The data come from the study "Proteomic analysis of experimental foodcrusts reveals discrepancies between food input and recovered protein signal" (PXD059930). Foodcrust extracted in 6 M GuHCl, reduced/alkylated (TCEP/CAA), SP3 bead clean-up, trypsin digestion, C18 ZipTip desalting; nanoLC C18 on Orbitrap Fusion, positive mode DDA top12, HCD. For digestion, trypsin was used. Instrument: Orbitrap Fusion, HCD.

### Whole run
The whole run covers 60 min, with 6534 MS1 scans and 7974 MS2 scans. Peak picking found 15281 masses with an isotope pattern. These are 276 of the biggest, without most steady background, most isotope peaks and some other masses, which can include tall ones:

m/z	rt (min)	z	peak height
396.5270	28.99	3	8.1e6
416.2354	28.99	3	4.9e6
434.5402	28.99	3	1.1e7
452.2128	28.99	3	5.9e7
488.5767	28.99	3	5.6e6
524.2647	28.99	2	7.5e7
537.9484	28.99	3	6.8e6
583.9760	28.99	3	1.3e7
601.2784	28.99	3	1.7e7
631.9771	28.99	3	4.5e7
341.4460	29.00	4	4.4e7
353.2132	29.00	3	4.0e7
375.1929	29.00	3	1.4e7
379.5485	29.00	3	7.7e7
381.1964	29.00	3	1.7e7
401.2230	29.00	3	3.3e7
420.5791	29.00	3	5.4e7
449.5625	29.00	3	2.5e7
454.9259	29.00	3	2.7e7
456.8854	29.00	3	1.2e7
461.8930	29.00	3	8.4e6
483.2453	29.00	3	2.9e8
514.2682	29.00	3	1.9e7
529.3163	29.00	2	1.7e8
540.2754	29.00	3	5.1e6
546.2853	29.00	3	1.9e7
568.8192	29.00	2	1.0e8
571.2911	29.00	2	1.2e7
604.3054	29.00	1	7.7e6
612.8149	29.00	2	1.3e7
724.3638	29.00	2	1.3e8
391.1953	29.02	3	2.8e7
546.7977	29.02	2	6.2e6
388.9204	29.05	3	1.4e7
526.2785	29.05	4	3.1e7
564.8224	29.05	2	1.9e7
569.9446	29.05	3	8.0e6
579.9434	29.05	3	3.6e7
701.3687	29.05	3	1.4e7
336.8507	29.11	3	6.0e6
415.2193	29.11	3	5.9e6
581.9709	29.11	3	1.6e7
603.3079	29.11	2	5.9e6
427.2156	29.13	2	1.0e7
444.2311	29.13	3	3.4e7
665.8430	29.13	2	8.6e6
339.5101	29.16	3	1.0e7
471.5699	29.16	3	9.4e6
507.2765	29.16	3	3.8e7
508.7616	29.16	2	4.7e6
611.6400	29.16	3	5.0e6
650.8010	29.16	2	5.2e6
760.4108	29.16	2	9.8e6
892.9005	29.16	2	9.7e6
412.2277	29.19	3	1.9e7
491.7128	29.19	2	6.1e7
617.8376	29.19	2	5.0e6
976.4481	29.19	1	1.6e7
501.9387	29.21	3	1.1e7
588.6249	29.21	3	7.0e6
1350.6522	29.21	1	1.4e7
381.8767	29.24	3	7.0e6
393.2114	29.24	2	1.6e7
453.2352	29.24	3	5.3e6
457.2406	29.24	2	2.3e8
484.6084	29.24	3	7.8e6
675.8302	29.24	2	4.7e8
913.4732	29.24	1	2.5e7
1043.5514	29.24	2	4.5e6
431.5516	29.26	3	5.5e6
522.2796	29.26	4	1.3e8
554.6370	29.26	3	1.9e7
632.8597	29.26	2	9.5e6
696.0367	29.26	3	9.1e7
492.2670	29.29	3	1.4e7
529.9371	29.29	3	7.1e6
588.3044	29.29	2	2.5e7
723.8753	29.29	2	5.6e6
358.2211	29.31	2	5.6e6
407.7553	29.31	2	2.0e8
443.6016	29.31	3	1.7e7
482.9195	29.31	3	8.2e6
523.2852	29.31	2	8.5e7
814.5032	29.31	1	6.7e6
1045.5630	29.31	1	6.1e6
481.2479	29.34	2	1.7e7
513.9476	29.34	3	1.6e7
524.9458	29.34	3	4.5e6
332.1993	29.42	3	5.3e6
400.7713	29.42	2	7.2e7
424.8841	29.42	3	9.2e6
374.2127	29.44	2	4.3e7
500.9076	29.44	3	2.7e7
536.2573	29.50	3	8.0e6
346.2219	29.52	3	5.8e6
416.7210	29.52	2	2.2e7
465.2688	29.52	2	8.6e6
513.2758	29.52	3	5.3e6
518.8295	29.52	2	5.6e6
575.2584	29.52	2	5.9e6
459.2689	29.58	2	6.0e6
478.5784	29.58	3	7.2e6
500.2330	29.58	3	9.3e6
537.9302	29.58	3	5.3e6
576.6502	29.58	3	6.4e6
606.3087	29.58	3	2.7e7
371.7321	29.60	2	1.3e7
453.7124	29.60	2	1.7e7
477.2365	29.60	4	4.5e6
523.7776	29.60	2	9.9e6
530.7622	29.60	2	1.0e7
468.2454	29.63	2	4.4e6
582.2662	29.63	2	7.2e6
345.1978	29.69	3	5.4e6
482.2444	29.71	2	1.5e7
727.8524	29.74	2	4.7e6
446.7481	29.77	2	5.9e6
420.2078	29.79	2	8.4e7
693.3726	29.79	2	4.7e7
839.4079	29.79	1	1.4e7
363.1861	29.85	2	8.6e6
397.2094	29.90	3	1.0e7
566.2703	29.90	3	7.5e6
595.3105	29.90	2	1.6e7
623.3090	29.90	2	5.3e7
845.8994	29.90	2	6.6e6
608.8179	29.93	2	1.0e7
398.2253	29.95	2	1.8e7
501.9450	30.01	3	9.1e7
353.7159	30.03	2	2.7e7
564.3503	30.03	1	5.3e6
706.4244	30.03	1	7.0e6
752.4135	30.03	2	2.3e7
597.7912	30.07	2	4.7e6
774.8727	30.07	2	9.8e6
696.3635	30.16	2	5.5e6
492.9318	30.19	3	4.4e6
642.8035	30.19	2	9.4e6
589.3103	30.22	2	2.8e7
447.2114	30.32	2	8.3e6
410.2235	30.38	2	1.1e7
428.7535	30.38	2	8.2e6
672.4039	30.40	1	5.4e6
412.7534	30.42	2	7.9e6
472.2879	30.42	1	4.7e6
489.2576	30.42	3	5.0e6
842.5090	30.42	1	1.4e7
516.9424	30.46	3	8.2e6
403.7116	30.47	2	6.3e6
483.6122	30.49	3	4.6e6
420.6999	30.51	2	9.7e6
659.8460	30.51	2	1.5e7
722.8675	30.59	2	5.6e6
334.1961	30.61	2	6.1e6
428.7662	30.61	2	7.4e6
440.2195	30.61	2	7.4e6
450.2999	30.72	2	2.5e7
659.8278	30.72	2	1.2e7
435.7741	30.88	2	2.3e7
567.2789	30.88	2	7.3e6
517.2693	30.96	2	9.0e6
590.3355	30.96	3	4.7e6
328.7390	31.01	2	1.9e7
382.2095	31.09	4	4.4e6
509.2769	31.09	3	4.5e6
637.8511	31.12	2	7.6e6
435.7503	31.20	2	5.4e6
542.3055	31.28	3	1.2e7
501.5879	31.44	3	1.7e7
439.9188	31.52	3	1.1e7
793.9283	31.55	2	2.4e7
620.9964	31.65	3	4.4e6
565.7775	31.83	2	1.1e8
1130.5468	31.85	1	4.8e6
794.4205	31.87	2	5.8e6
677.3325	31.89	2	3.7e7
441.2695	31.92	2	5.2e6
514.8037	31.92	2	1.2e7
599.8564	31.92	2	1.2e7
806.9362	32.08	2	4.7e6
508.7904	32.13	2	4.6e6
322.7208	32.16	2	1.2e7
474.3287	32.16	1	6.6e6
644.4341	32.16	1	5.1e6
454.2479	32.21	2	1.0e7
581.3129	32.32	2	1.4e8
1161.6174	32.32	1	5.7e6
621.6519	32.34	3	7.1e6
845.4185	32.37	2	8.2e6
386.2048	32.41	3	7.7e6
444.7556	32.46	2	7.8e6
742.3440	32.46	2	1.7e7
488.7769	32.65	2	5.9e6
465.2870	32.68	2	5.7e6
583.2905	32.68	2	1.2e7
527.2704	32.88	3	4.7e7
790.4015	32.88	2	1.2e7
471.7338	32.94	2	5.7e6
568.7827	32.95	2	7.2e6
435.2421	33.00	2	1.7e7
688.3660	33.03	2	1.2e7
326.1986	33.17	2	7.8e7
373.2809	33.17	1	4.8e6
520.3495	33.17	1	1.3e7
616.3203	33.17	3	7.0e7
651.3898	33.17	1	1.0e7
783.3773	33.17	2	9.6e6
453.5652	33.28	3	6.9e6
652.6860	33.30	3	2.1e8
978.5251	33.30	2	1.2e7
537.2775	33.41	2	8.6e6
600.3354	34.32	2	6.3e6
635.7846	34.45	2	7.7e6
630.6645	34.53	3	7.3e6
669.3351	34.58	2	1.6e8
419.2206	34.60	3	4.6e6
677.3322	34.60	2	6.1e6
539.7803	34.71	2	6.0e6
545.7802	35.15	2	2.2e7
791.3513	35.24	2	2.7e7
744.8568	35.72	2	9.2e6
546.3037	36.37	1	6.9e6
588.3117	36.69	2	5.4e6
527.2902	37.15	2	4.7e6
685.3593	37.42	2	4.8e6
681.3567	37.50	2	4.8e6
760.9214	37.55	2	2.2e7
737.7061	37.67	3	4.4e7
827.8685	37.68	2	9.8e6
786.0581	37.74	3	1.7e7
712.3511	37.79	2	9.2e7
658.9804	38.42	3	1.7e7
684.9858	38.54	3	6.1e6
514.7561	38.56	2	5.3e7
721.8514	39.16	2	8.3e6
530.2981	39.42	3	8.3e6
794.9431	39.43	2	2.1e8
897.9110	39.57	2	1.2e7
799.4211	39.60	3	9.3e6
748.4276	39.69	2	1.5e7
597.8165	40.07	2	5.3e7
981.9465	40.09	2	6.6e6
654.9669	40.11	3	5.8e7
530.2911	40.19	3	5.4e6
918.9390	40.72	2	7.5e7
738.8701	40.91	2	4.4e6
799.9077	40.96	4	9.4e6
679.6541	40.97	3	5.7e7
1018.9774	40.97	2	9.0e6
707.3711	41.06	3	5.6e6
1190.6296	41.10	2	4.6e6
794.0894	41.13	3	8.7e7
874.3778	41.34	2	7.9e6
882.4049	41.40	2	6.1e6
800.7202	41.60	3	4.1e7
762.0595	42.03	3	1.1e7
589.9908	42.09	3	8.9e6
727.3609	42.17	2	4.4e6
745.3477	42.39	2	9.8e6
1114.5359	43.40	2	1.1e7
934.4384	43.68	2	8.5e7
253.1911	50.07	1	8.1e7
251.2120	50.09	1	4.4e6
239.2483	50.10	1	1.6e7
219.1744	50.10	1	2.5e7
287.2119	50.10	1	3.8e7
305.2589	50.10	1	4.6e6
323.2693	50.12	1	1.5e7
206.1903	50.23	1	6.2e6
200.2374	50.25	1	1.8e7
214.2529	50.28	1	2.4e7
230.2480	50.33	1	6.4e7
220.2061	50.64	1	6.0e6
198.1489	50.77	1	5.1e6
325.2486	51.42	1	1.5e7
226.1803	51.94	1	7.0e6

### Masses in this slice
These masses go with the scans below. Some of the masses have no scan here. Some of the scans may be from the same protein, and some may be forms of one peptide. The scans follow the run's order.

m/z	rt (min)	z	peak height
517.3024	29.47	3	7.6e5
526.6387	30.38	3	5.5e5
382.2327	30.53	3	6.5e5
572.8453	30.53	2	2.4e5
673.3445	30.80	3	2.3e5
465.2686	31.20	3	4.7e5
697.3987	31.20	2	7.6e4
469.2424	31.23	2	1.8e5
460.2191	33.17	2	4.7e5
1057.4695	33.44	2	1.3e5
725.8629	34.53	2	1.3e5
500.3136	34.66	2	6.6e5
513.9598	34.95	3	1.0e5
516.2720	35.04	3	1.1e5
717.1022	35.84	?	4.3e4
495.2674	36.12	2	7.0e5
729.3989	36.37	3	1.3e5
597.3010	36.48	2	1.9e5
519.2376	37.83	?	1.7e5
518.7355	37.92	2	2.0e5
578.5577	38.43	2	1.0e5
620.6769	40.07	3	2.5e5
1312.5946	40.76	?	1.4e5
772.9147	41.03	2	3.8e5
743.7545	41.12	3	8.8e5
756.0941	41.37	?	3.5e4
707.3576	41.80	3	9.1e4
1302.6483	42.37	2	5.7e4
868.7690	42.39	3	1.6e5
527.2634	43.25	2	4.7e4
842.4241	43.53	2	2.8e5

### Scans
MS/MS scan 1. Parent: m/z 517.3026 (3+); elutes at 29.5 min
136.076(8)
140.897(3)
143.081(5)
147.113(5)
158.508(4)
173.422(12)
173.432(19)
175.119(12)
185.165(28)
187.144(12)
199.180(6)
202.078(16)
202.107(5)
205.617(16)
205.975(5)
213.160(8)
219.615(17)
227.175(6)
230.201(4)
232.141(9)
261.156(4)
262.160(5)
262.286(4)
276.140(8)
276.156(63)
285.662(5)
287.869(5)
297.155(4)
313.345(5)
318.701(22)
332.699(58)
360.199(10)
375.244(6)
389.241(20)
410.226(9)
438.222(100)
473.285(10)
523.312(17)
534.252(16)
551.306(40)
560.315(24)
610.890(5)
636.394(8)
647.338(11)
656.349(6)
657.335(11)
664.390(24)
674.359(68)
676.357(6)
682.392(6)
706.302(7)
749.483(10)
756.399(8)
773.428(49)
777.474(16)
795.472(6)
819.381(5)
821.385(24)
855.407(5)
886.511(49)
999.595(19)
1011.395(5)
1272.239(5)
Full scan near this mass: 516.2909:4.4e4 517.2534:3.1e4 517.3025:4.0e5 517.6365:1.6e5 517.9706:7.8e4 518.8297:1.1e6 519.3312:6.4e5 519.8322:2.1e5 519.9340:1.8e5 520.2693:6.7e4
Identified fragments:
| m/z | ion |
|---|---|
| 175.119 | y1 |
| 232.141 | y2 |
| 360.199 | y3 |
| 473.285 | y4 |
| 560.315 | y5 |
| 674.359 | y6 |
| 773.428 | y7 |
| 886.511 | y8 |
| 999.595 | y9 |
| 438.222 | b4 |
| 219.615 | b4^2 |
| 551.306 | b5 |
| 276.156 | b5^2 |
| 664.390 | b6 |
| 332.699 | b6^2 |
| 777.474 | b7 |
| 389.241 | b7^2 |
| 656.349 | y6-18 |
| 657.335 | y6-17 |
| 756.399 | y7-17 |
| 410.226 | a4 |
| 523.312 | a5 |
| 636.394 | a6 |
| 749.483 | a7 |
| 185.165 | int. LV-28 |
| 199.180 | int. IL-28 |
| 213.160 | int. LV |
| 227.175 | int. IL |
Potential peptides:
  RSGHILLVNSIQGR (near certain, 99%)
From: Dehydrogenase/reductase SDR family member 7C (dhrs7c, A0A1S3Q542, Salmo salar)

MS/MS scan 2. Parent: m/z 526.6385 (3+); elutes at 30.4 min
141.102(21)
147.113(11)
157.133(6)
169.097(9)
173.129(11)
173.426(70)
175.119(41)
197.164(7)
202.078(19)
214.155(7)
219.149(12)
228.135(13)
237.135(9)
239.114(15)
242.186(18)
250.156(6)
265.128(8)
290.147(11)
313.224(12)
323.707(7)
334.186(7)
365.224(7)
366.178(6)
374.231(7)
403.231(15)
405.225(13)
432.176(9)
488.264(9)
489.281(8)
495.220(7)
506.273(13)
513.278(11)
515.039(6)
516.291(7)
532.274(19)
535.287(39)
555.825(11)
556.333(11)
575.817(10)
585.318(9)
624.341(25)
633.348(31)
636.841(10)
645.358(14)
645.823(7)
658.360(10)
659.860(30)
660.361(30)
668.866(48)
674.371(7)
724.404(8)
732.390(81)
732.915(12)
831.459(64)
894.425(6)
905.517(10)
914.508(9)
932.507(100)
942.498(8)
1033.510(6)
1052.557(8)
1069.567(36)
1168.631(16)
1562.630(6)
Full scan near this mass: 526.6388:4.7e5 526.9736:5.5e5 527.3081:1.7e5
Identified fragments:
| m/z | ion |
|---|---|
| 175.119 | y1 |
| 290.147 | y2 |
| 403.231 | y3 |
| 532.274 | y4 |
| 645.358 | y5 |
| 732.390 | y6 |
| 831.459 | y7 |
| 932.507 | y8 |
| 1069.567 | y9 |
| 535.287 | y9^2 |
| 1168.631 | y10 |
| 633.348 | y11^2 |
| 668.866 | y12^2 |
| 732.915 | y13^2 |
| 242.186 | b2 |
| 313.224 | b3 |
| 323.707 | b6^2 |
| 374.231 | b7^2 |
| 575.817 | y10-18^2 |
| 624.341 | y11-18^2 |
| 659.860 | y12-18^2 |
| 724.404 | y13-17^2 |
| 365.224 | b7-18^2 |
| 141.102 | int. AP-28 |
| 169.097 | int. AP |
| 237.135 | int. VH |
| 239.114 | int. HT |
| 334.186 | int. PVH |
| 405.225 | int. APVH |
| 660.361 | y12-18^2 M+1 |
Potential peptides:
  LKAPVHTVSLELDR (near certain, 99%)
From: Dehydrogenase/reductase SDR family member 7C (dhrs7c, A0A1S3Q542, Salmo salar)

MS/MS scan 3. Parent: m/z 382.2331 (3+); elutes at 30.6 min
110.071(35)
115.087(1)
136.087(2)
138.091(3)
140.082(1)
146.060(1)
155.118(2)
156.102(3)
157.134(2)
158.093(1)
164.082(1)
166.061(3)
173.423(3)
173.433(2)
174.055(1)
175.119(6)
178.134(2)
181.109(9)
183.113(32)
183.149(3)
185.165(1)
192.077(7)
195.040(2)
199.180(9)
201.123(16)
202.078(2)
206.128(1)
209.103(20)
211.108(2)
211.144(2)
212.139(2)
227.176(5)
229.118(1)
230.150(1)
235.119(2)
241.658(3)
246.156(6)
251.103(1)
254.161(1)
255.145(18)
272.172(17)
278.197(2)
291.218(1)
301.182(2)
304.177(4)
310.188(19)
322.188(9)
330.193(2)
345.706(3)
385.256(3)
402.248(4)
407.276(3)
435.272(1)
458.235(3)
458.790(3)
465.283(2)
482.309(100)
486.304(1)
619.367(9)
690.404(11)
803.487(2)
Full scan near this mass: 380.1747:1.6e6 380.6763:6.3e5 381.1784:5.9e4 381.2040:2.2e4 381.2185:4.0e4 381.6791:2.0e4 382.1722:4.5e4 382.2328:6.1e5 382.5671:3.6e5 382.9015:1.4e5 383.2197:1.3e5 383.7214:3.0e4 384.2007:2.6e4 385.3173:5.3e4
Identified fragments:
| m/z | ion |
|---|---|
| 175.119 | y1 |
| 272.172 | y2 |
| 385.256 | y3 |
| 482.309 | y4 |
| 241.658 | y4^2 |
| 619.367 | y5 |
| 310.188 | y5^2 |
| 690.404 | y6 |
| 345.706 | y6^2 |
| 803.487 | y7 |
| 402.248 | y7^2 |
| 458.790 | y8^2 |
| 229.118 | b2 |
| 158.093 | y1-17 |
| 254.161 | y2-18 |
| 255.145 | y2-17 |
| 465.283 | y4-17 |
| 211.108 | b2-18 |
| 201.123 | a2 |
| 181.109 | int. AH-28 |
| 183.149 | int. PI-28 |
| 199.180 | int. LL-28 |
| 209.103 | int. AH |
| 211.144 | int. PI |
| 227.176 | int. LL |
| 235.119 | int. HP |
| 322.188 | int. LAH |
| 435.272 | int. LLAH |
| 110.071 | imm H |
Potential peptides:
  EVLLAHPIPR (near certain, 99%)
From: Dehydrogenase/reductase SDR family member 7C (dhrs7c, A0A1S3Q542, Salmo salar)

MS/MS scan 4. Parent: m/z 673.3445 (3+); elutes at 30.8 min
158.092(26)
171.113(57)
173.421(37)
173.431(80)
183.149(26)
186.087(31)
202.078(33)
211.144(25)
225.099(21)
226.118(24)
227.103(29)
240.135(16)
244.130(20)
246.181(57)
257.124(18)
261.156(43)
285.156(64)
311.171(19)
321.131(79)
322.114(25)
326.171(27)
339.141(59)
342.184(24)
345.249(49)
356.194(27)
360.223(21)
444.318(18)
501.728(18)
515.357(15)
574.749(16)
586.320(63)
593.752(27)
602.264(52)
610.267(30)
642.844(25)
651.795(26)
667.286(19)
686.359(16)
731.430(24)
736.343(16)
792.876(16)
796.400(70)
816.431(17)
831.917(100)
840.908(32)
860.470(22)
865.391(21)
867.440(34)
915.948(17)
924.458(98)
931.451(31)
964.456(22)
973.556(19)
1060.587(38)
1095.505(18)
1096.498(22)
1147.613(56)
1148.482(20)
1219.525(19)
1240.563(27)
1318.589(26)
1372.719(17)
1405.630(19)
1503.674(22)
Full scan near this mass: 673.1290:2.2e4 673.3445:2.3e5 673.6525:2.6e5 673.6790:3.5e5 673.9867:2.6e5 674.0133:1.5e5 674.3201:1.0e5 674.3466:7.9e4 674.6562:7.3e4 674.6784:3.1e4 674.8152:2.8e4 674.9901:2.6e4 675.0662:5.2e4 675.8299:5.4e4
Identified fragments:
| m/z | ion |
|---|---|
| 246.181 | y2 |
| 345.249 | y3 |
| 444.318 | y4 |
| 515.357 | y5 |
| 731.430 | y7 |
| 860.470 | y8 |
| 973.556 | y9 |
| 1060.587 | y10 |
| 1147.613 | y11 |
| 642.844 | y12^2 |
| 686.359 | y13^2 |
| 796.400 | y15^2 |
| 831.917 | y16^2 |
| 867.440 | y17^2 |
| 924.458 | y18^2 |
| 171.113 | b2 |
| 285.156 | b3 |
| 356.194 | b4 |
| 1503.674 | b15 |
| 915.948 | y18-17^2 |
| 257.124 | int. NAA |
Potential peptides:
  AVNAAGYSHSSLESEAVVVK (near certain, 99%)
From: Myomesin 1a (Skelemin) (myom1a, A0ABM3EGU9, Salmo salar)
Likely also present: SNHPIMVDGHDVMPEVNK/3 at m/z 673.65, with y2 261.156, b3 339.141, y3 360.223, y5 586.320, y7 816.431, y8 931.451, y11 1240.563

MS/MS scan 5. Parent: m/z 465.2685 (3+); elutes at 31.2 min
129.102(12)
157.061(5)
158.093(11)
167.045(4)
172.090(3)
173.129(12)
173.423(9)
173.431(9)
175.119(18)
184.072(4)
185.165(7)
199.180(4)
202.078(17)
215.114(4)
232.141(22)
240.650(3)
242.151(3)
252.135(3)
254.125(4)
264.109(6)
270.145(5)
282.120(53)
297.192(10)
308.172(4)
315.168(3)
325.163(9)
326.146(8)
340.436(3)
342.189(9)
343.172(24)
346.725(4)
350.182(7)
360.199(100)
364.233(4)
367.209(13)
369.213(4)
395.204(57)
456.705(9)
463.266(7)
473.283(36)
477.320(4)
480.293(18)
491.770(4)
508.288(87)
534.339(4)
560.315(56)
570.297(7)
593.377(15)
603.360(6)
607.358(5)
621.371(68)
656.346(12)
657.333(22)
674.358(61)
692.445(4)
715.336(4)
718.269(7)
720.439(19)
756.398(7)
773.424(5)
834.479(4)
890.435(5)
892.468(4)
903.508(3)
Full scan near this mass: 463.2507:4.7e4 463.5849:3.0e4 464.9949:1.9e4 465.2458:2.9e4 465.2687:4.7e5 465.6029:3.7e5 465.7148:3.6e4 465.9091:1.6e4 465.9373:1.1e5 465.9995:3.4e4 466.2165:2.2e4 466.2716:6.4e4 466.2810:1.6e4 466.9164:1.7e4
Against scan 1, the neutral mass is about 156.10 Da lighter. Recurring here: scan 1's y1, y2, y3, y4, y5, y6 and y7. Shifted by that mass: that scan's b4 to 282.120 (b3 here), b5 to 395.204 (b4 here), b6 to 508.288 (b5 here), b7 to 621.371 (b6 here).
Identified fragments:
| m/z | ion |
|---|---|
| 175.119 | y1 |
| 232.141 | y2 |
| 360.199 | y3 |
| 473.283 | y4 |
| 560.315 | y5 |
| 674.358 | y6 |
| 773.424 | y7 |
| 282.120 | b3 |
| 395.204 | b4 |
| 508.288 | b5 |
| 621.371 | b6 |
| 720.439 | b7 |
| 834.479 | b8 |
| 158.093 | y1-17 |
| 215.114 | y2-17 |
| 342.189 | y3-18 |
| 343.172 | y3-17 |
| 172.090 | y3-17^2 |
| 656.346 | y6-18 |
| 657.333 | y6-17 |
| 756.398 | y7-17 |
| 264.109 | b3-18 |
| 603.360 | b6-18 |
| 903.508 | b9-18 |
| 254.125 | a3 |
| 367.209 | a4 |
| 480.293 | a5 |
| 593.377 | a6 |
| 692.445 | a7 |
| 242.151 | int. IQ |
| 308.172 | int. GHI |
| 315.168 | int. NSI |
| 364.233 | int. HIL |
| 477.320 | int. HILL |
Potential peptides:
  SGHILLVNSIQGR (near certain, 99%)
From: Dehydrogenase/reductase SDR family member 7C (dhrs7c, A0A1S3Q542, Salmo salar)

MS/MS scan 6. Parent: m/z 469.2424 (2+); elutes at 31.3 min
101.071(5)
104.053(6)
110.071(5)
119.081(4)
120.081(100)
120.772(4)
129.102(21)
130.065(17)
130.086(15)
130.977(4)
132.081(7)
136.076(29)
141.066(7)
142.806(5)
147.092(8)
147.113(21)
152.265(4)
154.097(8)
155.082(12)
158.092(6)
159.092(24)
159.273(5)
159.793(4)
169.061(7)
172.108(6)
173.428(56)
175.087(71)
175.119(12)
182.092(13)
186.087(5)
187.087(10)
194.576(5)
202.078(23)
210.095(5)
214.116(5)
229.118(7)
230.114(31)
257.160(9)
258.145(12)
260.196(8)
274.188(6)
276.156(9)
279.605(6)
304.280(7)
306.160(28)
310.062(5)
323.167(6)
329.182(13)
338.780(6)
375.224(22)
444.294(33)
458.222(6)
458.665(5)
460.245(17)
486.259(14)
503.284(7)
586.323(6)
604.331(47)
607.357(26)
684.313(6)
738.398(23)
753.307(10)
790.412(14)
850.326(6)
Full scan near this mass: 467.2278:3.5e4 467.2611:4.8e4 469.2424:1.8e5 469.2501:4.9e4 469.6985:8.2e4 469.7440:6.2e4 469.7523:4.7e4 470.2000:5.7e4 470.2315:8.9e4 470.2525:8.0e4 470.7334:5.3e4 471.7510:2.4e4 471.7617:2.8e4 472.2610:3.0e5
Identified fragments:
| m/z | ion |
|---|---|
| 147.113 | y1 |
| 276.156 | y2 |
| 375.224 | y3 |
| 503.284 | y4 |
| 604.331 | y5 |
| 790.412 | y6 |
| 129.102 | y1-18 |
| 130.086 | y1-17 |
| 258.145 | y2-18 |
| 486.259 | y4-17 |
| 586.323 | y5-18 |
| 306.160 | a2 |
| 329.182 | int. TQV |
| 458.222 | int. TQVE |
| 101.071 | imm Q |
| 120.081 | imm F |
| 159.092 | imm W |
Potential peptides:
  FWTQVEK (near certain, 98%)
From: Myomesin 1a (Skelemin) (myom1a, A0ABM3EGU9, Salmo salar)

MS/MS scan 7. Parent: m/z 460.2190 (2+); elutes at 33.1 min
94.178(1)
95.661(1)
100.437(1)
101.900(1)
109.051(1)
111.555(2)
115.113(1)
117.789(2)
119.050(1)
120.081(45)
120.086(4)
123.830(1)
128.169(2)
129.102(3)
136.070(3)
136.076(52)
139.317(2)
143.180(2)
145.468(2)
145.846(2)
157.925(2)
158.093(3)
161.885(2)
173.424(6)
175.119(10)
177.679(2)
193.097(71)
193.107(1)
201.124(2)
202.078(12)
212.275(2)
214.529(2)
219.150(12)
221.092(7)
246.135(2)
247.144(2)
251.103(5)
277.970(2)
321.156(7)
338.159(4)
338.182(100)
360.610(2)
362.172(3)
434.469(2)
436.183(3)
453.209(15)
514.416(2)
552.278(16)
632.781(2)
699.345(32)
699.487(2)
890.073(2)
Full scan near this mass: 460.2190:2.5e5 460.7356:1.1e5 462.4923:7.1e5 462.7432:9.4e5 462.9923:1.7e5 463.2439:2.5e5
Identified fragments:
| m/z | ion |
|---|---|
| 175.119 | y1 |
| 338.182 | y2 |
| 453.209 | y3 |
| 552.278 | y4 |
| 699.345 | y5 |
| 221.092 | b2 |
| 158.093 | y1-17 |
| 321.156 | y2-17 |
| 436.183 | y3-17 |
| 193.097 | a2 |
| 219.150 | int. FV-28 |
| 247.144 | int. FV |
| 362.172 | int. FVD |
| 120.081 | imm F |
| 136.076 | imm Y |
Potential peptides:
  GYFVDYR (very likely, 90%)
From: Myomesin 1a (Skelemin) (myom1a, A0ABM3EGU9, Salmo salar)

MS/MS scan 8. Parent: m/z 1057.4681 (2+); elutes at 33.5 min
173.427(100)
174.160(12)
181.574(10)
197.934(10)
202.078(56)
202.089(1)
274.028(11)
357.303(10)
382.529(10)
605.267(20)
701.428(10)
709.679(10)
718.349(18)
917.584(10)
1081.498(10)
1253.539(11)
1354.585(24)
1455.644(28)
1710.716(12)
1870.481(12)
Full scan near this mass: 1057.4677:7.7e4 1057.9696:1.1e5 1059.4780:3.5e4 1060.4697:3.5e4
Identified fragments:
| m/z | ion |
|---|---|
| 605.267 | y5 |
| 718.349 | y6 |
| 1081.498 | y9 |
| 1253.539 | y11 |
| 1354.585 | y12 |
| 1455.644 | y13 |
| 1710.716 | b18 |
Potential peptides:
  GTGGVDTATTGDTFDISNNDR (very likely, 90%)
From: Creatine kinase S-type, mitochondrial (ckmt2, A0ABM3EQD8, Salmo salar)

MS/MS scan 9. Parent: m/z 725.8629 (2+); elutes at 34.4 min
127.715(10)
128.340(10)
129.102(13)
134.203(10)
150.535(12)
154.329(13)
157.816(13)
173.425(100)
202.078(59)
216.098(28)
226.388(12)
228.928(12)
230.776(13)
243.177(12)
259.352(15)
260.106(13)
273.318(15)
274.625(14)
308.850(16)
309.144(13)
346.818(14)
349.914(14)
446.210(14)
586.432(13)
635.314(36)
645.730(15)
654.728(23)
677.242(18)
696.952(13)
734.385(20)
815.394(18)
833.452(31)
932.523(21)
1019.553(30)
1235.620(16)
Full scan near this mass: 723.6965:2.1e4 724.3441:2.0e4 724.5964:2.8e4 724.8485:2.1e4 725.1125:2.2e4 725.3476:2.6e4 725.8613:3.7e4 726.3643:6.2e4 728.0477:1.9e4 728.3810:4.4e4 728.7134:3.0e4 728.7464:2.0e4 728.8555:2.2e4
Identified fragments:
| m/z | ion |
|---|---|
| 635.314 | y6 |
| 734.385 | y7 |
| 833.452 | y8 |
| 932.523 | y9 |
| 1019.553 | y10 |
| 1235.620 | y12 |
| 216.098 | b2 |
| 129.102 | y1-18 |
Potential peptides:
  NTDTSVVVSWGASK (very likely, 90%)
From: Myomesin 1a (Skelemin) (myom1a, A0ABM3EGU9, Salmo salar)

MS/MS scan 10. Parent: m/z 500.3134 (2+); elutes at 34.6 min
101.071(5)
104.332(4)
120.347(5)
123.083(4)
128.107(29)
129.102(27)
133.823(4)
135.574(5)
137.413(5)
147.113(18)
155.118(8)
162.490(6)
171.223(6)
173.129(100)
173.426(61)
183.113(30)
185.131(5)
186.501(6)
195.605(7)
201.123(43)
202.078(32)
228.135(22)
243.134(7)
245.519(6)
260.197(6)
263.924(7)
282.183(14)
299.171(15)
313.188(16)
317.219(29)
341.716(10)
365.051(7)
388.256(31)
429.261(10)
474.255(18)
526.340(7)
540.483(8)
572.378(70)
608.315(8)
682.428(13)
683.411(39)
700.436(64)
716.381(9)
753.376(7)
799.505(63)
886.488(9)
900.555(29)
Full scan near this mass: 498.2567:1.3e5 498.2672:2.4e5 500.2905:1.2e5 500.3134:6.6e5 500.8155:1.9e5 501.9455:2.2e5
Identified fragments:
| m/z | ion |
|---|---|
| 147.113 | y1 |
| 260.197 | y2 |
| 317.219 | y3 |
| 388.256 | y4 |
| 572.378 | y6 |
| 700.436 | y7 |
| 799.505 | y8 |
| 900.555 | y9 |
| 201.123 | b2 |
| 683.411 | b7 |
| 129.102 | y1-18 |
| 183.113 | b2-18 |
| 282.183 | b3-18 |
| 173.129 | a2 |
| 228.135 | int. VQ |
| 299.171 | int. VQA |
| 313.188 | int. QAL |
| 101.071 | imm Q |
Potential peptides:
  VTVQALAGLK (near certain, 99%)
From: Creatine kinase S-type, mitochondrial (ckmt2, A0ABM3EQD8, Salmo salar)

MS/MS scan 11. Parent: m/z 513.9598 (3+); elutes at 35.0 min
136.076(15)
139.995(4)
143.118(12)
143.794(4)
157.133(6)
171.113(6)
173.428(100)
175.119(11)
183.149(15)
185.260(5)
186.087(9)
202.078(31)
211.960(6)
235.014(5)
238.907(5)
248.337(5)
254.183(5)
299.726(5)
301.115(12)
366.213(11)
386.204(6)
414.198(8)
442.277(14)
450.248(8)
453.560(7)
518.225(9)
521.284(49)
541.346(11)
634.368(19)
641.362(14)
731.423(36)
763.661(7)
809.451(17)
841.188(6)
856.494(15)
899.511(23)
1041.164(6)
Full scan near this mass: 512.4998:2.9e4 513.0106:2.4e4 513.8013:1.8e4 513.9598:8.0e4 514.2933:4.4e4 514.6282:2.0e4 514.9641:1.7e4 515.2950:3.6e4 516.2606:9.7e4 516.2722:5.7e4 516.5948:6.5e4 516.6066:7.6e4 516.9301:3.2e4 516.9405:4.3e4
Identified fragments:
| m/z | ion |
|---|---|
| 175.119 | y1 |
| 450.248 | y3 |
| 521.284 | y4 |
| 634.368 | y5 |
| 731.423 | y6 |
| 366.213 | y6^2 |
| 899.511 | y8 |
| 186.087 | b2 |
| 301.115 | b3 |
| 414.198 | b4 |
| 641.362 | b6 |
| 809.451 | b8 |
| 386.204 | a4 |
Potential peptides:
  GQDIKVPAPIAQFR (near certain, 99%)
From: Creatine kinase S-type, mitochondrial (ckmt2, A0ABM3EQD8, Salmo salar)

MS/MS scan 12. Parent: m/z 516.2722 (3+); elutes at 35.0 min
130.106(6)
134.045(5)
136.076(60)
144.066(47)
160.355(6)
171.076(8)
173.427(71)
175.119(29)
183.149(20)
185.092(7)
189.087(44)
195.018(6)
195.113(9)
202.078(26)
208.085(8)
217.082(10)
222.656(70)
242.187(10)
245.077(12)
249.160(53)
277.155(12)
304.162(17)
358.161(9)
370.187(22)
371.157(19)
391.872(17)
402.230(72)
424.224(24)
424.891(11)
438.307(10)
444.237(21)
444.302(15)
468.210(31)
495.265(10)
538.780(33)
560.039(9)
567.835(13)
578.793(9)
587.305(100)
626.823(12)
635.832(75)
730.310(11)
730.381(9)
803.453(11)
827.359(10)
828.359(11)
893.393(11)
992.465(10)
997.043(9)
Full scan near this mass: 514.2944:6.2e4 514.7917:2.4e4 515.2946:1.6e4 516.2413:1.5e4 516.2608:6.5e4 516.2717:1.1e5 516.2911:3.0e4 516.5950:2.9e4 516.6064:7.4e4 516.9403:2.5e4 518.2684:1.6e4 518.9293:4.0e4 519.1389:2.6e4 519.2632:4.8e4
Identified fragments:
| m/z | ion |
|---|---|
| 175.119 | y1 |
| 444.302 | y3 |
| 222.656 | y3^2 |
| 803.453 | y6 |
| 402.230 | y6^2 |
| 495.265 | y8^2 |
| 538.780 | y9^2 |
| 587.305 | y10^2 |
| 391.872 | y10^3 |
| 635.832 | y11^2 |
| 424.224 | y11^3 |
| 277.155 | b2 |
| 578.793 | y10-17^2 |
| 626.823 | y11-18^2 |
| 249.160 | a2 |
| 185.092 | int. PS |
| 195.113 | int. PP |
| 371.157 | int. PSAD |
| 468.210 | int. PPSAD |
| 136.076 | imm Y |
Potential peptides:
  LYPPSADFPDLRR (near certain, 99%)
From: Creatine kinase S-type, mitochondrial (ckmt2, A0ABM3EQD8, Salmo salar)

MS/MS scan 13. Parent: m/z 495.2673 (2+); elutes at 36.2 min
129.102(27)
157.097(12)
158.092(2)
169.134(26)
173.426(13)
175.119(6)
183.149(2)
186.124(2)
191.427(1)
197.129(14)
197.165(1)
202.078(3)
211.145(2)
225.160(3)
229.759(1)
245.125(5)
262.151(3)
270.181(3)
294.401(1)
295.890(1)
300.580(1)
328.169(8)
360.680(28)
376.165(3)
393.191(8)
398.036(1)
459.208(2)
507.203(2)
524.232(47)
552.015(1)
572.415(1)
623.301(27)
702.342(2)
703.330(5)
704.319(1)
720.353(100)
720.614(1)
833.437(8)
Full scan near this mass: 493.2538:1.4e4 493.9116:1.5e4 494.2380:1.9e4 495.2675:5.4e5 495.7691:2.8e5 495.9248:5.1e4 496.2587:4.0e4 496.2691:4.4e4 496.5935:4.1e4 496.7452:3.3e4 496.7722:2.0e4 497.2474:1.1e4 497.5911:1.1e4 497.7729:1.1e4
Identified fragments:
| m/z | ion |
|---|---|
| 175.119 | y1 |
| 262.151 | y2 |
| 393.191 | y3 |
| 524.232 | y4 |
| 623.301 | y5 |
| 720.353 | y6 |
| 360.680 | y6^2 |
| 833.437 | y7 |
| 157.097 | b2 |
| 270.181 | b3 |
| 158.092 | y1-17 |
| 245.125 | y2-17 |
| 376.165 | y3-17 |
| 507.203 | y4-17 |
| 702.342 | y6-18 |
| 703.330 | y6-17 |
| 129.102 | a2 |
| 169.134 | int. PV-28 |
| 183.149 | int. LP-28 |
| 197.129 | int. PV |
| 211.145 | int. LP |
| 328.169 | int. PVM |
| 459.208 | int. PVMM |
Potential peptides:
  GVLPVMMSR (near certain, 99%)
From: Dehydrogenase/reductase SDR family member 7C (dhrs7c, A0A1S3Q542, Salmo salar)

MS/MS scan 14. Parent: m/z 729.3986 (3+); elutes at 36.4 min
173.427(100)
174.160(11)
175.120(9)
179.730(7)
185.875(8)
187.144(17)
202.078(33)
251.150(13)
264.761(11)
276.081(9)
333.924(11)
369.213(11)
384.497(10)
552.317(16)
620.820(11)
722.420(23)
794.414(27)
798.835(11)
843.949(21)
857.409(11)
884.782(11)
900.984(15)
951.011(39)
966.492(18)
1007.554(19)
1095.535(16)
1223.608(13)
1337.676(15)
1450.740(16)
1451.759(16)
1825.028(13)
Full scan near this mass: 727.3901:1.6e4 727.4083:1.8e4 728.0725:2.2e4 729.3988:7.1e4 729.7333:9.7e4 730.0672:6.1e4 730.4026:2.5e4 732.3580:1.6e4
Identified fragments:
| m/z | ion |
|---|---|
| 175.120 | y1 |
| 552.317 | y4 |
| 722.420 | y6 |
| 966.492 | y8 |
| 1095.535 | y9 |
| 1337.676 | y11 |
| 1450.740 | y12 |
| 794.414 | y13^2 |
| 843.949 | y14^2 |
| 951.011 | y16^2 |
| 1007.554 | y17^2 |
| 369.213 | b4-18 |
| 251.150 | int. HL |
Potential peptides:
  ATLTLVHLNKEDEGLYTLR (near certain, 99%)
From: Myomesin 1a (Skelemin) (myom1a, A0ABM3EGU9, Salmo salar)

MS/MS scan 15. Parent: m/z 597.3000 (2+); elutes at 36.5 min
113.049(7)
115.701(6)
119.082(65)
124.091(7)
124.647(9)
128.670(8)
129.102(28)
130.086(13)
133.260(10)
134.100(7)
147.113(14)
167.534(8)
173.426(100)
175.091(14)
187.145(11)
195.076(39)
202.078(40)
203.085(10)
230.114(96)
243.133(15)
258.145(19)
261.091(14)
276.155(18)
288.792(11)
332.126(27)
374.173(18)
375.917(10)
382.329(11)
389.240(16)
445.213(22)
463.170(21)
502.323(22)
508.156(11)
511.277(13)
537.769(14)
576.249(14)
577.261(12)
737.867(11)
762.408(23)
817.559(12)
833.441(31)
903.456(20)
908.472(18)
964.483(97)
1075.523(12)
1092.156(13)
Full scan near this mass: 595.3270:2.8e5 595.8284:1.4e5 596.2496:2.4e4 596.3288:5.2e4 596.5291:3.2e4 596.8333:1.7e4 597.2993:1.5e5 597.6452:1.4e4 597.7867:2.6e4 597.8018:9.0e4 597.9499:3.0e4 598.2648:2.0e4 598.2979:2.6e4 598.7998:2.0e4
Identified fragments:
| m/z | ion |
|---|---|
| 147.113 | y1 |
| 276.155 | y2 |
| 389.240 | y3 |
| 502.323 | y4 |
| 762.408 | y6 |
| 833.441 | y7 |
| 964.483 | y8 |
| 230.114 | b2 |
| 129.102 | y1-18 |
| 130.086 | y1-17 |
| 258.145 | y2-18 |
| 1075.523 | y9-17 |
| 537.769 | y9-18^2 |
| 332.126 | int. AME |
| 374.173 | int. MEL |
| 445.213 | int. AMEL |
| 463.170 | int. MAME |
Potential peptides:
  TQMAMELLEK (near certain, 99%)
From: Myomesin 1a (Skelemin) (myom1a, A0ABM3EGU9, Salmo salar)

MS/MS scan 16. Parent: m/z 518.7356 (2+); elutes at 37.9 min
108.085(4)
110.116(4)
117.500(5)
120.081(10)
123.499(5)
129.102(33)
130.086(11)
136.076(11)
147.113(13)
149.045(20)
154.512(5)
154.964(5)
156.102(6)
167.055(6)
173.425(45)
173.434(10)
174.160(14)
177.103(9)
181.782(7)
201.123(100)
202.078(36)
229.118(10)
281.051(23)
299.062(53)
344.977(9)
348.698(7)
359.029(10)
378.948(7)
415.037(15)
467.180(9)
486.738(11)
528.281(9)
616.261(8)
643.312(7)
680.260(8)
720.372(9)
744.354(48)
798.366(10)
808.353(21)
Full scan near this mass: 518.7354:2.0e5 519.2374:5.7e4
Identified fragments: no assignments
Potential peptides: not identified

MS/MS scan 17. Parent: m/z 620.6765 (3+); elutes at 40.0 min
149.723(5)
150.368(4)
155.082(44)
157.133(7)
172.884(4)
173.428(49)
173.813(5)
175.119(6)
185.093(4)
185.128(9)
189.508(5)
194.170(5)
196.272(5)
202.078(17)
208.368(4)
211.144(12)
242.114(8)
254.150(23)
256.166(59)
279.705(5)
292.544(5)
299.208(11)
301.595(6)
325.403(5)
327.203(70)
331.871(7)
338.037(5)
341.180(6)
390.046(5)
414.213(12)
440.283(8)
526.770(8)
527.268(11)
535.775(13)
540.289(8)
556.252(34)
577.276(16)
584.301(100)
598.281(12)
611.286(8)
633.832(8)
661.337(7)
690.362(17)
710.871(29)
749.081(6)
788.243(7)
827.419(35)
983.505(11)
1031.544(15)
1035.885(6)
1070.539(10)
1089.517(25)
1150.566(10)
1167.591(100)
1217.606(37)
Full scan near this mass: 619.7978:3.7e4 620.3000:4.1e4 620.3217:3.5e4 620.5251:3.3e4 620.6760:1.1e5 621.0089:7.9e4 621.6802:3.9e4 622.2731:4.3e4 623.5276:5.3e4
Identified fragments:
| m/z | ion |
|---|---|
| 175.119 | y1 |
| 577.276 | y5 |
| 690.362 | y6 |
| 827.419 | y7 |
| 414.213 | y7^2 |
| 983.505 | y9 |
| 1070.539 | y10 |
| 535.775 | y10^2 |
| 1167.591 | y11 |
| 584.301 | y11^2 |
| 633.832 | y12^2 |
| 710.871 | y14^2 |
| 256.166 | b3 |
| 327.203 | b4 |
| 440.283 | b5 |
| 526.770 | y10-18^2 |
| 1150.566 | y11-17 |
| 299.208 | a4 |
| 155.082 | int. PG |
| 157.133 | int. AI-28 |
| 185.093 | int. PS |
| 185.128 | int. AI |
| 211.144 | int. IP |
| 242.114 | int. PSG |
| 254.150 | int. PGV |
| 341.180 | int. GVPS |
Potential peptides:
  AAIAIPGVPSGVHLMEAAR (near certain, 99%)
From: Myomesin 1a (Skelemin) (myom1a, A0ABM3EGU9, Salmo salar)

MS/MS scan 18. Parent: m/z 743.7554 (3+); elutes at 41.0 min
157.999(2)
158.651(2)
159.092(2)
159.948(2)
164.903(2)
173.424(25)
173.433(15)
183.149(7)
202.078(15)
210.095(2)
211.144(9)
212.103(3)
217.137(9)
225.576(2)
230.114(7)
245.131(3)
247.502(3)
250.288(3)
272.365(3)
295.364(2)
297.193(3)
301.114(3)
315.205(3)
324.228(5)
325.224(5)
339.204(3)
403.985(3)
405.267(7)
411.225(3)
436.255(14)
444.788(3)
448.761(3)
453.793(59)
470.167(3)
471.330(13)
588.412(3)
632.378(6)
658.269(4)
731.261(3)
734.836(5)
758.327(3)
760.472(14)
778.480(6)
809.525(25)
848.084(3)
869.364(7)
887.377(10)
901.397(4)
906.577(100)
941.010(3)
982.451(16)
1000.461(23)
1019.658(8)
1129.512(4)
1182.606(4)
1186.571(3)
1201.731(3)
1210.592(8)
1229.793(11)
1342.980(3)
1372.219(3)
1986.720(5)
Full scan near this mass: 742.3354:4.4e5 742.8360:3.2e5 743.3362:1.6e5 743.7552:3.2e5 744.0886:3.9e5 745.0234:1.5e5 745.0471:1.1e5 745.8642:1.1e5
Identified fragments:
| m/z | ion |
|---|---|
| 471.330 | y4 |
| 809.525 | y7 |
| 405.267 | y7^2 |
| 906.577 | y8 |
| 453.793 | y8^2 |
| 1019.658 | y9 |
| 1229.793 | y11 |
| 230.114 | b3 |
| 758.327 | b8 |
| 887.377 | b9 |
| 1000.461 | b10 |
| 1210.592 | b12 |
| 212.103 | b3-18 |
| 869.364 | b9-18 |
| 982.451 | b10-18 |
| 1182.606 | a12 |
| 183.149 | int. LP-28 |
| 211.144 | int. LP |
| 301.114 | int. DGQ |
| 324.228 | int. LPL |
| 325.224 | int. PVK |
| 339.204 | int. PIQ |
| 436.255 | int. PPIQ |
| 632.378 | int. PPIQPV |
Potential peptides:
  AGTLDGQDELPLLPPIQPVKK (very likely, 90%)
From: Solute carrier family 41 member (LOC106566981, A0A1S3LK07, Salmo salar)

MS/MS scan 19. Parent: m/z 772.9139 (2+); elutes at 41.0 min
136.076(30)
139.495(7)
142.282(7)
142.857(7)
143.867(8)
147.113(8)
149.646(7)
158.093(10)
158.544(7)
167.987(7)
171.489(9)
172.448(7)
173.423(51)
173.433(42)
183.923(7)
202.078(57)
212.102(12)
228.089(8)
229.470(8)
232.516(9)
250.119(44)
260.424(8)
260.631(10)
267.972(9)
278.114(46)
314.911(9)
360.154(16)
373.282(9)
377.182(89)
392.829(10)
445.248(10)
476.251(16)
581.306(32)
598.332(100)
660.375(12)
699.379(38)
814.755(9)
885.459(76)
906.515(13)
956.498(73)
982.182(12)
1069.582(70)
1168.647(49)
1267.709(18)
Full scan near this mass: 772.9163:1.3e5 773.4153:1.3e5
Identified fragments:
| m/z | ion |
|---|---|
| 598.332 | y5 |
| 699.379 | y6 |
| 885.459 | y7 |
| 956.498 | y8 |
| 1069.582 | y9 |
| 1168.647 | y10 |
| 1267.709 | y11 |
| 278.114 | b2 |
| 377.182 | b3 |
| 476.251 | b4 |
| 660.375 | b6 |
| 158.093 | y1-17 |
| 581.306 | y5-17 |
| 360.154 | b3-17 |
| 250.119 | a2 |
| 136.076 | imm Y |
Potential peptides:
  NYVVLAWTPPTQR (near certain, 99%)
From: Myomesin 1a (Skelemin) (myom1a, A0ABM3EGU9, Salmo salar)

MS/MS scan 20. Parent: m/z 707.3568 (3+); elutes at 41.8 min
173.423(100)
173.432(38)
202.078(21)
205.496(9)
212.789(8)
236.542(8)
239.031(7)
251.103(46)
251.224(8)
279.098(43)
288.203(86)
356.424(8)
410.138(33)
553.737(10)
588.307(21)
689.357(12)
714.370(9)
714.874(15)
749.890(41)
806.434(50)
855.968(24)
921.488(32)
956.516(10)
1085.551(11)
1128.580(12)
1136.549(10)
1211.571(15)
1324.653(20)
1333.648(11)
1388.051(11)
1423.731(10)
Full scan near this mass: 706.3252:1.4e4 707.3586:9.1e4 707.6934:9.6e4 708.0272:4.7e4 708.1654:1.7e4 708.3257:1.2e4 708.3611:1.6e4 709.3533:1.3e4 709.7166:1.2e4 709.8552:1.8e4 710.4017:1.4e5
Identified fragments:
| m/z | ion |
|---|---|
| 288.203 | y2 |
| 588.307 | y6 |
| 689.357 | y7 |
| 956.516 | y10 |
| 1085.551 | y11 |
| 714.370 | y13^2 |
| 749.890 | y14^2 |
| 806.434 | y15^2 |
| 855.968 | y16^2 |
| 921.488 | y17^2 |
| 279.098 | b2 |
| 410.138 | b3 |
| 251.103 | a2 |
| 714.874 | y13^2 M+1 |
Potential peptides:
  DYMVLAWREPAVTGGADIR (near certain, 99%)
From: Myomesin 1a (Skelemin) (myom1a, A0ABM3EGU9, Salmo salar)

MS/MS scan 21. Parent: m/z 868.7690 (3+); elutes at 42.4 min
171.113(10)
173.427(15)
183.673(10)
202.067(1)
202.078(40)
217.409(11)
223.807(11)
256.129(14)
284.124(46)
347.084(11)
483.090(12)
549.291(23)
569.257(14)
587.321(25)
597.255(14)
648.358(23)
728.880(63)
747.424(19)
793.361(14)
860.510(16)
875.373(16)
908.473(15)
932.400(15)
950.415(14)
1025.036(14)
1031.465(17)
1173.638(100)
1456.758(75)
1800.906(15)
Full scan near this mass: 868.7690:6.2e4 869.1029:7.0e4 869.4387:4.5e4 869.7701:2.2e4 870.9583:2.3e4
Identified fragments:
| m/z | ion |
|---|---|
| 549.291 | y5 |
| 648.358 | y6 |
| 747.424 | y7 |
| 860.510 | y8 |
| 1173.638 | y11 |
| 587.321 | y11^2 |
| 1456.758 | y14 |
| 728.880 | y14^2 |
| 950.415 | b9 |
| 875.373 | b8-18 |
| 932.400 | b9-18 |
| 1031.465 | b10-18 |
| 284.124 | int. PGE |
| 597.255 | int. PGEPTD |
Potential peptides:
  FTEEDATVGVVPGEPTDLVVTEATK (very likely, 90%)
From: Myomesin 1a (Skelemin) (myom1a, A0ABM3EGU9, Salmo salar)

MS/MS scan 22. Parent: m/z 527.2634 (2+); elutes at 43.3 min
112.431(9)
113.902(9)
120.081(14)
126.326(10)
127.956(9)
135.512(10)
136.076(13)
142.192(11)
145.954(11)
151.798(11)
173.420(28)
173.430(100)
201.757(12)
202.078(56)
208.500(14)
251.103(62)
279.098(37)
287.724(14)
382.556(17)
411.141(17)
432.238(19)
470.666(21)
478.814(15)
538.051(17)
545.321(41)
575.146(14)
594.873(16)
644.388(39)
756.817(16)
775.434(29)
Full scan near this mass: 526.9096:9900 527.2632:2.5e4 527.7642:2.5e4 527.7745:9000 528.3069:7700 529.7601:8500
Identified fragments:
| m/z | ion |
|---|---|
| 432.238 | y3 |
| 545.321 | y4 |
| 644.388 | y5 |
| 775.434 | y6 |
| 279.098 | b2 |
| 251.103 | a2 |
| 136.076 | imm Y |
Potential peptides:
  DYMVLAWR (near certain, 99%)
From: Myomesin 1a (Skelemin) (myom1a, A0ABM3EGU9, Salmo salar)

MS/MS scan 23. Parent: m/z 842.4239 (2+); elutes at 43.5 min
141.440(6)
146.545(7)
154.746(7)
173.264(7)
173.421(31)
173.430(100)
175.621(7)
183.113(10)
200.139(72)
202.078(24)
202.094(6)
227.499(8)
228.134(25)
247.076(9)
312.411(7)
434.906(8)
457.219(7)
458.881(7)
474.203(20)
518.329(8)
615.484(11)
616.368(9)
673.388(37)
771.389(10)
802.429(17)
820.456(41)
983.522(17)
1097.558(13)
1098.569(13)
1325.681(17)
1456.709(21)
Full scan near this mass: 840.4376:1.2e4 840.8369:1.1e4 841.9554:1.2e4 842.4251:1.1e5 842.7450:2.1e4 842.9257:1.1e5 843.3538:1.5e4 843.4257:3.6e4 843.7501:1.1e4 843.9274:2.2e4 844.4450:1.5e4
Identified fragments:
| m/z | ion |
|---|---|
| 616.368 | y6 |
| 673.388 | y7 |
| 820.456 | y8 |
| 983.522 | y9 |
| 1097.558 | y10 |
| 1325.681 | y12 |
| 1456.709 | y13 |
| 228.134 | b2 |
| 474.203 | b4 |
| 200.139 | a2 |
| 247.076 | int. MD |
| 1098.569 | y10 M+1 |
Potential peptides:
  NIMDINYFGPSTLAK (near certain, 99%)
From: Dehydrogenase/reductase SDR family member 7C (dhrs7c, A0A1S3Q542, Salmo salar)

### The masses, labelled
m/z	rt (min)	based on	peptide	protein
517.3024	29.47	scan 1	RSGHILLVNSIQGR	dhrs7c
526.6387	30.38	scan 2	LKAPVHTVSLELDR	dhrs7c
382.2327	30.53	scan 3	EVLLAHPIPR	dhrs7c
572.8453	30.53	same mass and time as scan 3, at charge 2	EVLLAHPIPR	dhrs7c
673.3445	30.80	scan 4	AVNAAGYSHSSLESEAVVVK	myom1a
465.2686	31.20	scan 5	SGHILLVNSIQGR	dhrs7c
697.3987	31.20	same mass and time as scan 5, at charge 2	SGHILLVNSIQGR	dhrs7c
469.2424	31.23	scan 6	FWTQVEK	myom1a
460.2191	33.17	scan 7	GYFVDYR	myom1a
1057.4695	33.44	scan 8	GTGGVDTATTGDTFDISNNDR	ckmt2
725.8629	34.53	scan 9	NTDTSVVVSWGASK	myom1a
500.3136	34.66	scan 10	VTVQALAGLK	ckmt2
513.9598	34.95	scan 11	GQDIKVPAPIAQFR	ckmt2
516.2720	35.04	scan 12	LYPPSADFPDLRR	ckmt2
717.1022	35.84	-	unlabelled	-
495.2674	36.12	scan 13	GVLPVMMSR	dhrs7c
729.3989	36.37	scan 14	ATLTLVHLNKEDEGLYTLR	myom1a
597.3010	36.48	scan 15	TQMAMELLEK	myom1a
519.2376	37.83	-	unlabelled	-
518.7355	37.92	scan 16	unlabelled	-
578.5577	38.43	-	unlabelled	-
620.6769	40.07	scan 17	AAIAIPGVPSGVHLMEAAR	myom1a
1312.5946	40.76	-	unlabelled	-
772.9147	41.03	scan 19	NYVVLAWTPPTQR	myom1a
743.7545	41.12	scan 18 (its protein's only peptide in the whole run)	AGTLDGQDELPLLPPIQPVKK	Solute carrier family 41 member (A0A1S3LK07) (rests on one peptide)
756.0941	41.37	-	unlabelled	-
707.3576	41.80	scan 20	DYMVLAWREPAVTGGADIR	myom1a
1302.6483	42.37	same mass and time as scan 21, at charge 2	FTEEDATVGVVPGEPTDLVVTEATK	myom1a
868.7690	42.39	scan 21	FTEEDATVGVVPGEPTDLVVTEATK	myom1a
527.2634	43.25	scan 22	DYMVLAWR	myom1a
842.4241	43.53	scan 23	NIMDINYFGPSTLAK	dhrs7c

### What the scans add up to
- Scans 1, 2, 3, 5, 13 and 23: 6 peptides of Dehydrogenase/reductase SDR family member 7C (dhrs7c, A0A1S3Q542, Salmo salar). These scans cover residues 131-182 and 263-272 of its 303 residues.
- Scans 4, 6, 7, 9, 14, 15, 17, 19, 20, 21 and 22: 11 peptides of Myomesin 1a (Skelemin) (myom1a, A0ABM3EGU9, Salmo salar). These scans cover residues 365-383, 527-564, 650-663, 713-777, 1051-1060 and 1065-1071 of its 1480 residues.
- Scans 8, 10, 11 and 12: 4 peptides of Creatine kinase S-type, mitochondrial (ckmt2, A0ABM3EQD8, Salmo salar). These scans cover residues 46-58, 219-228, 383-403 and 432-445 of its 446 residues.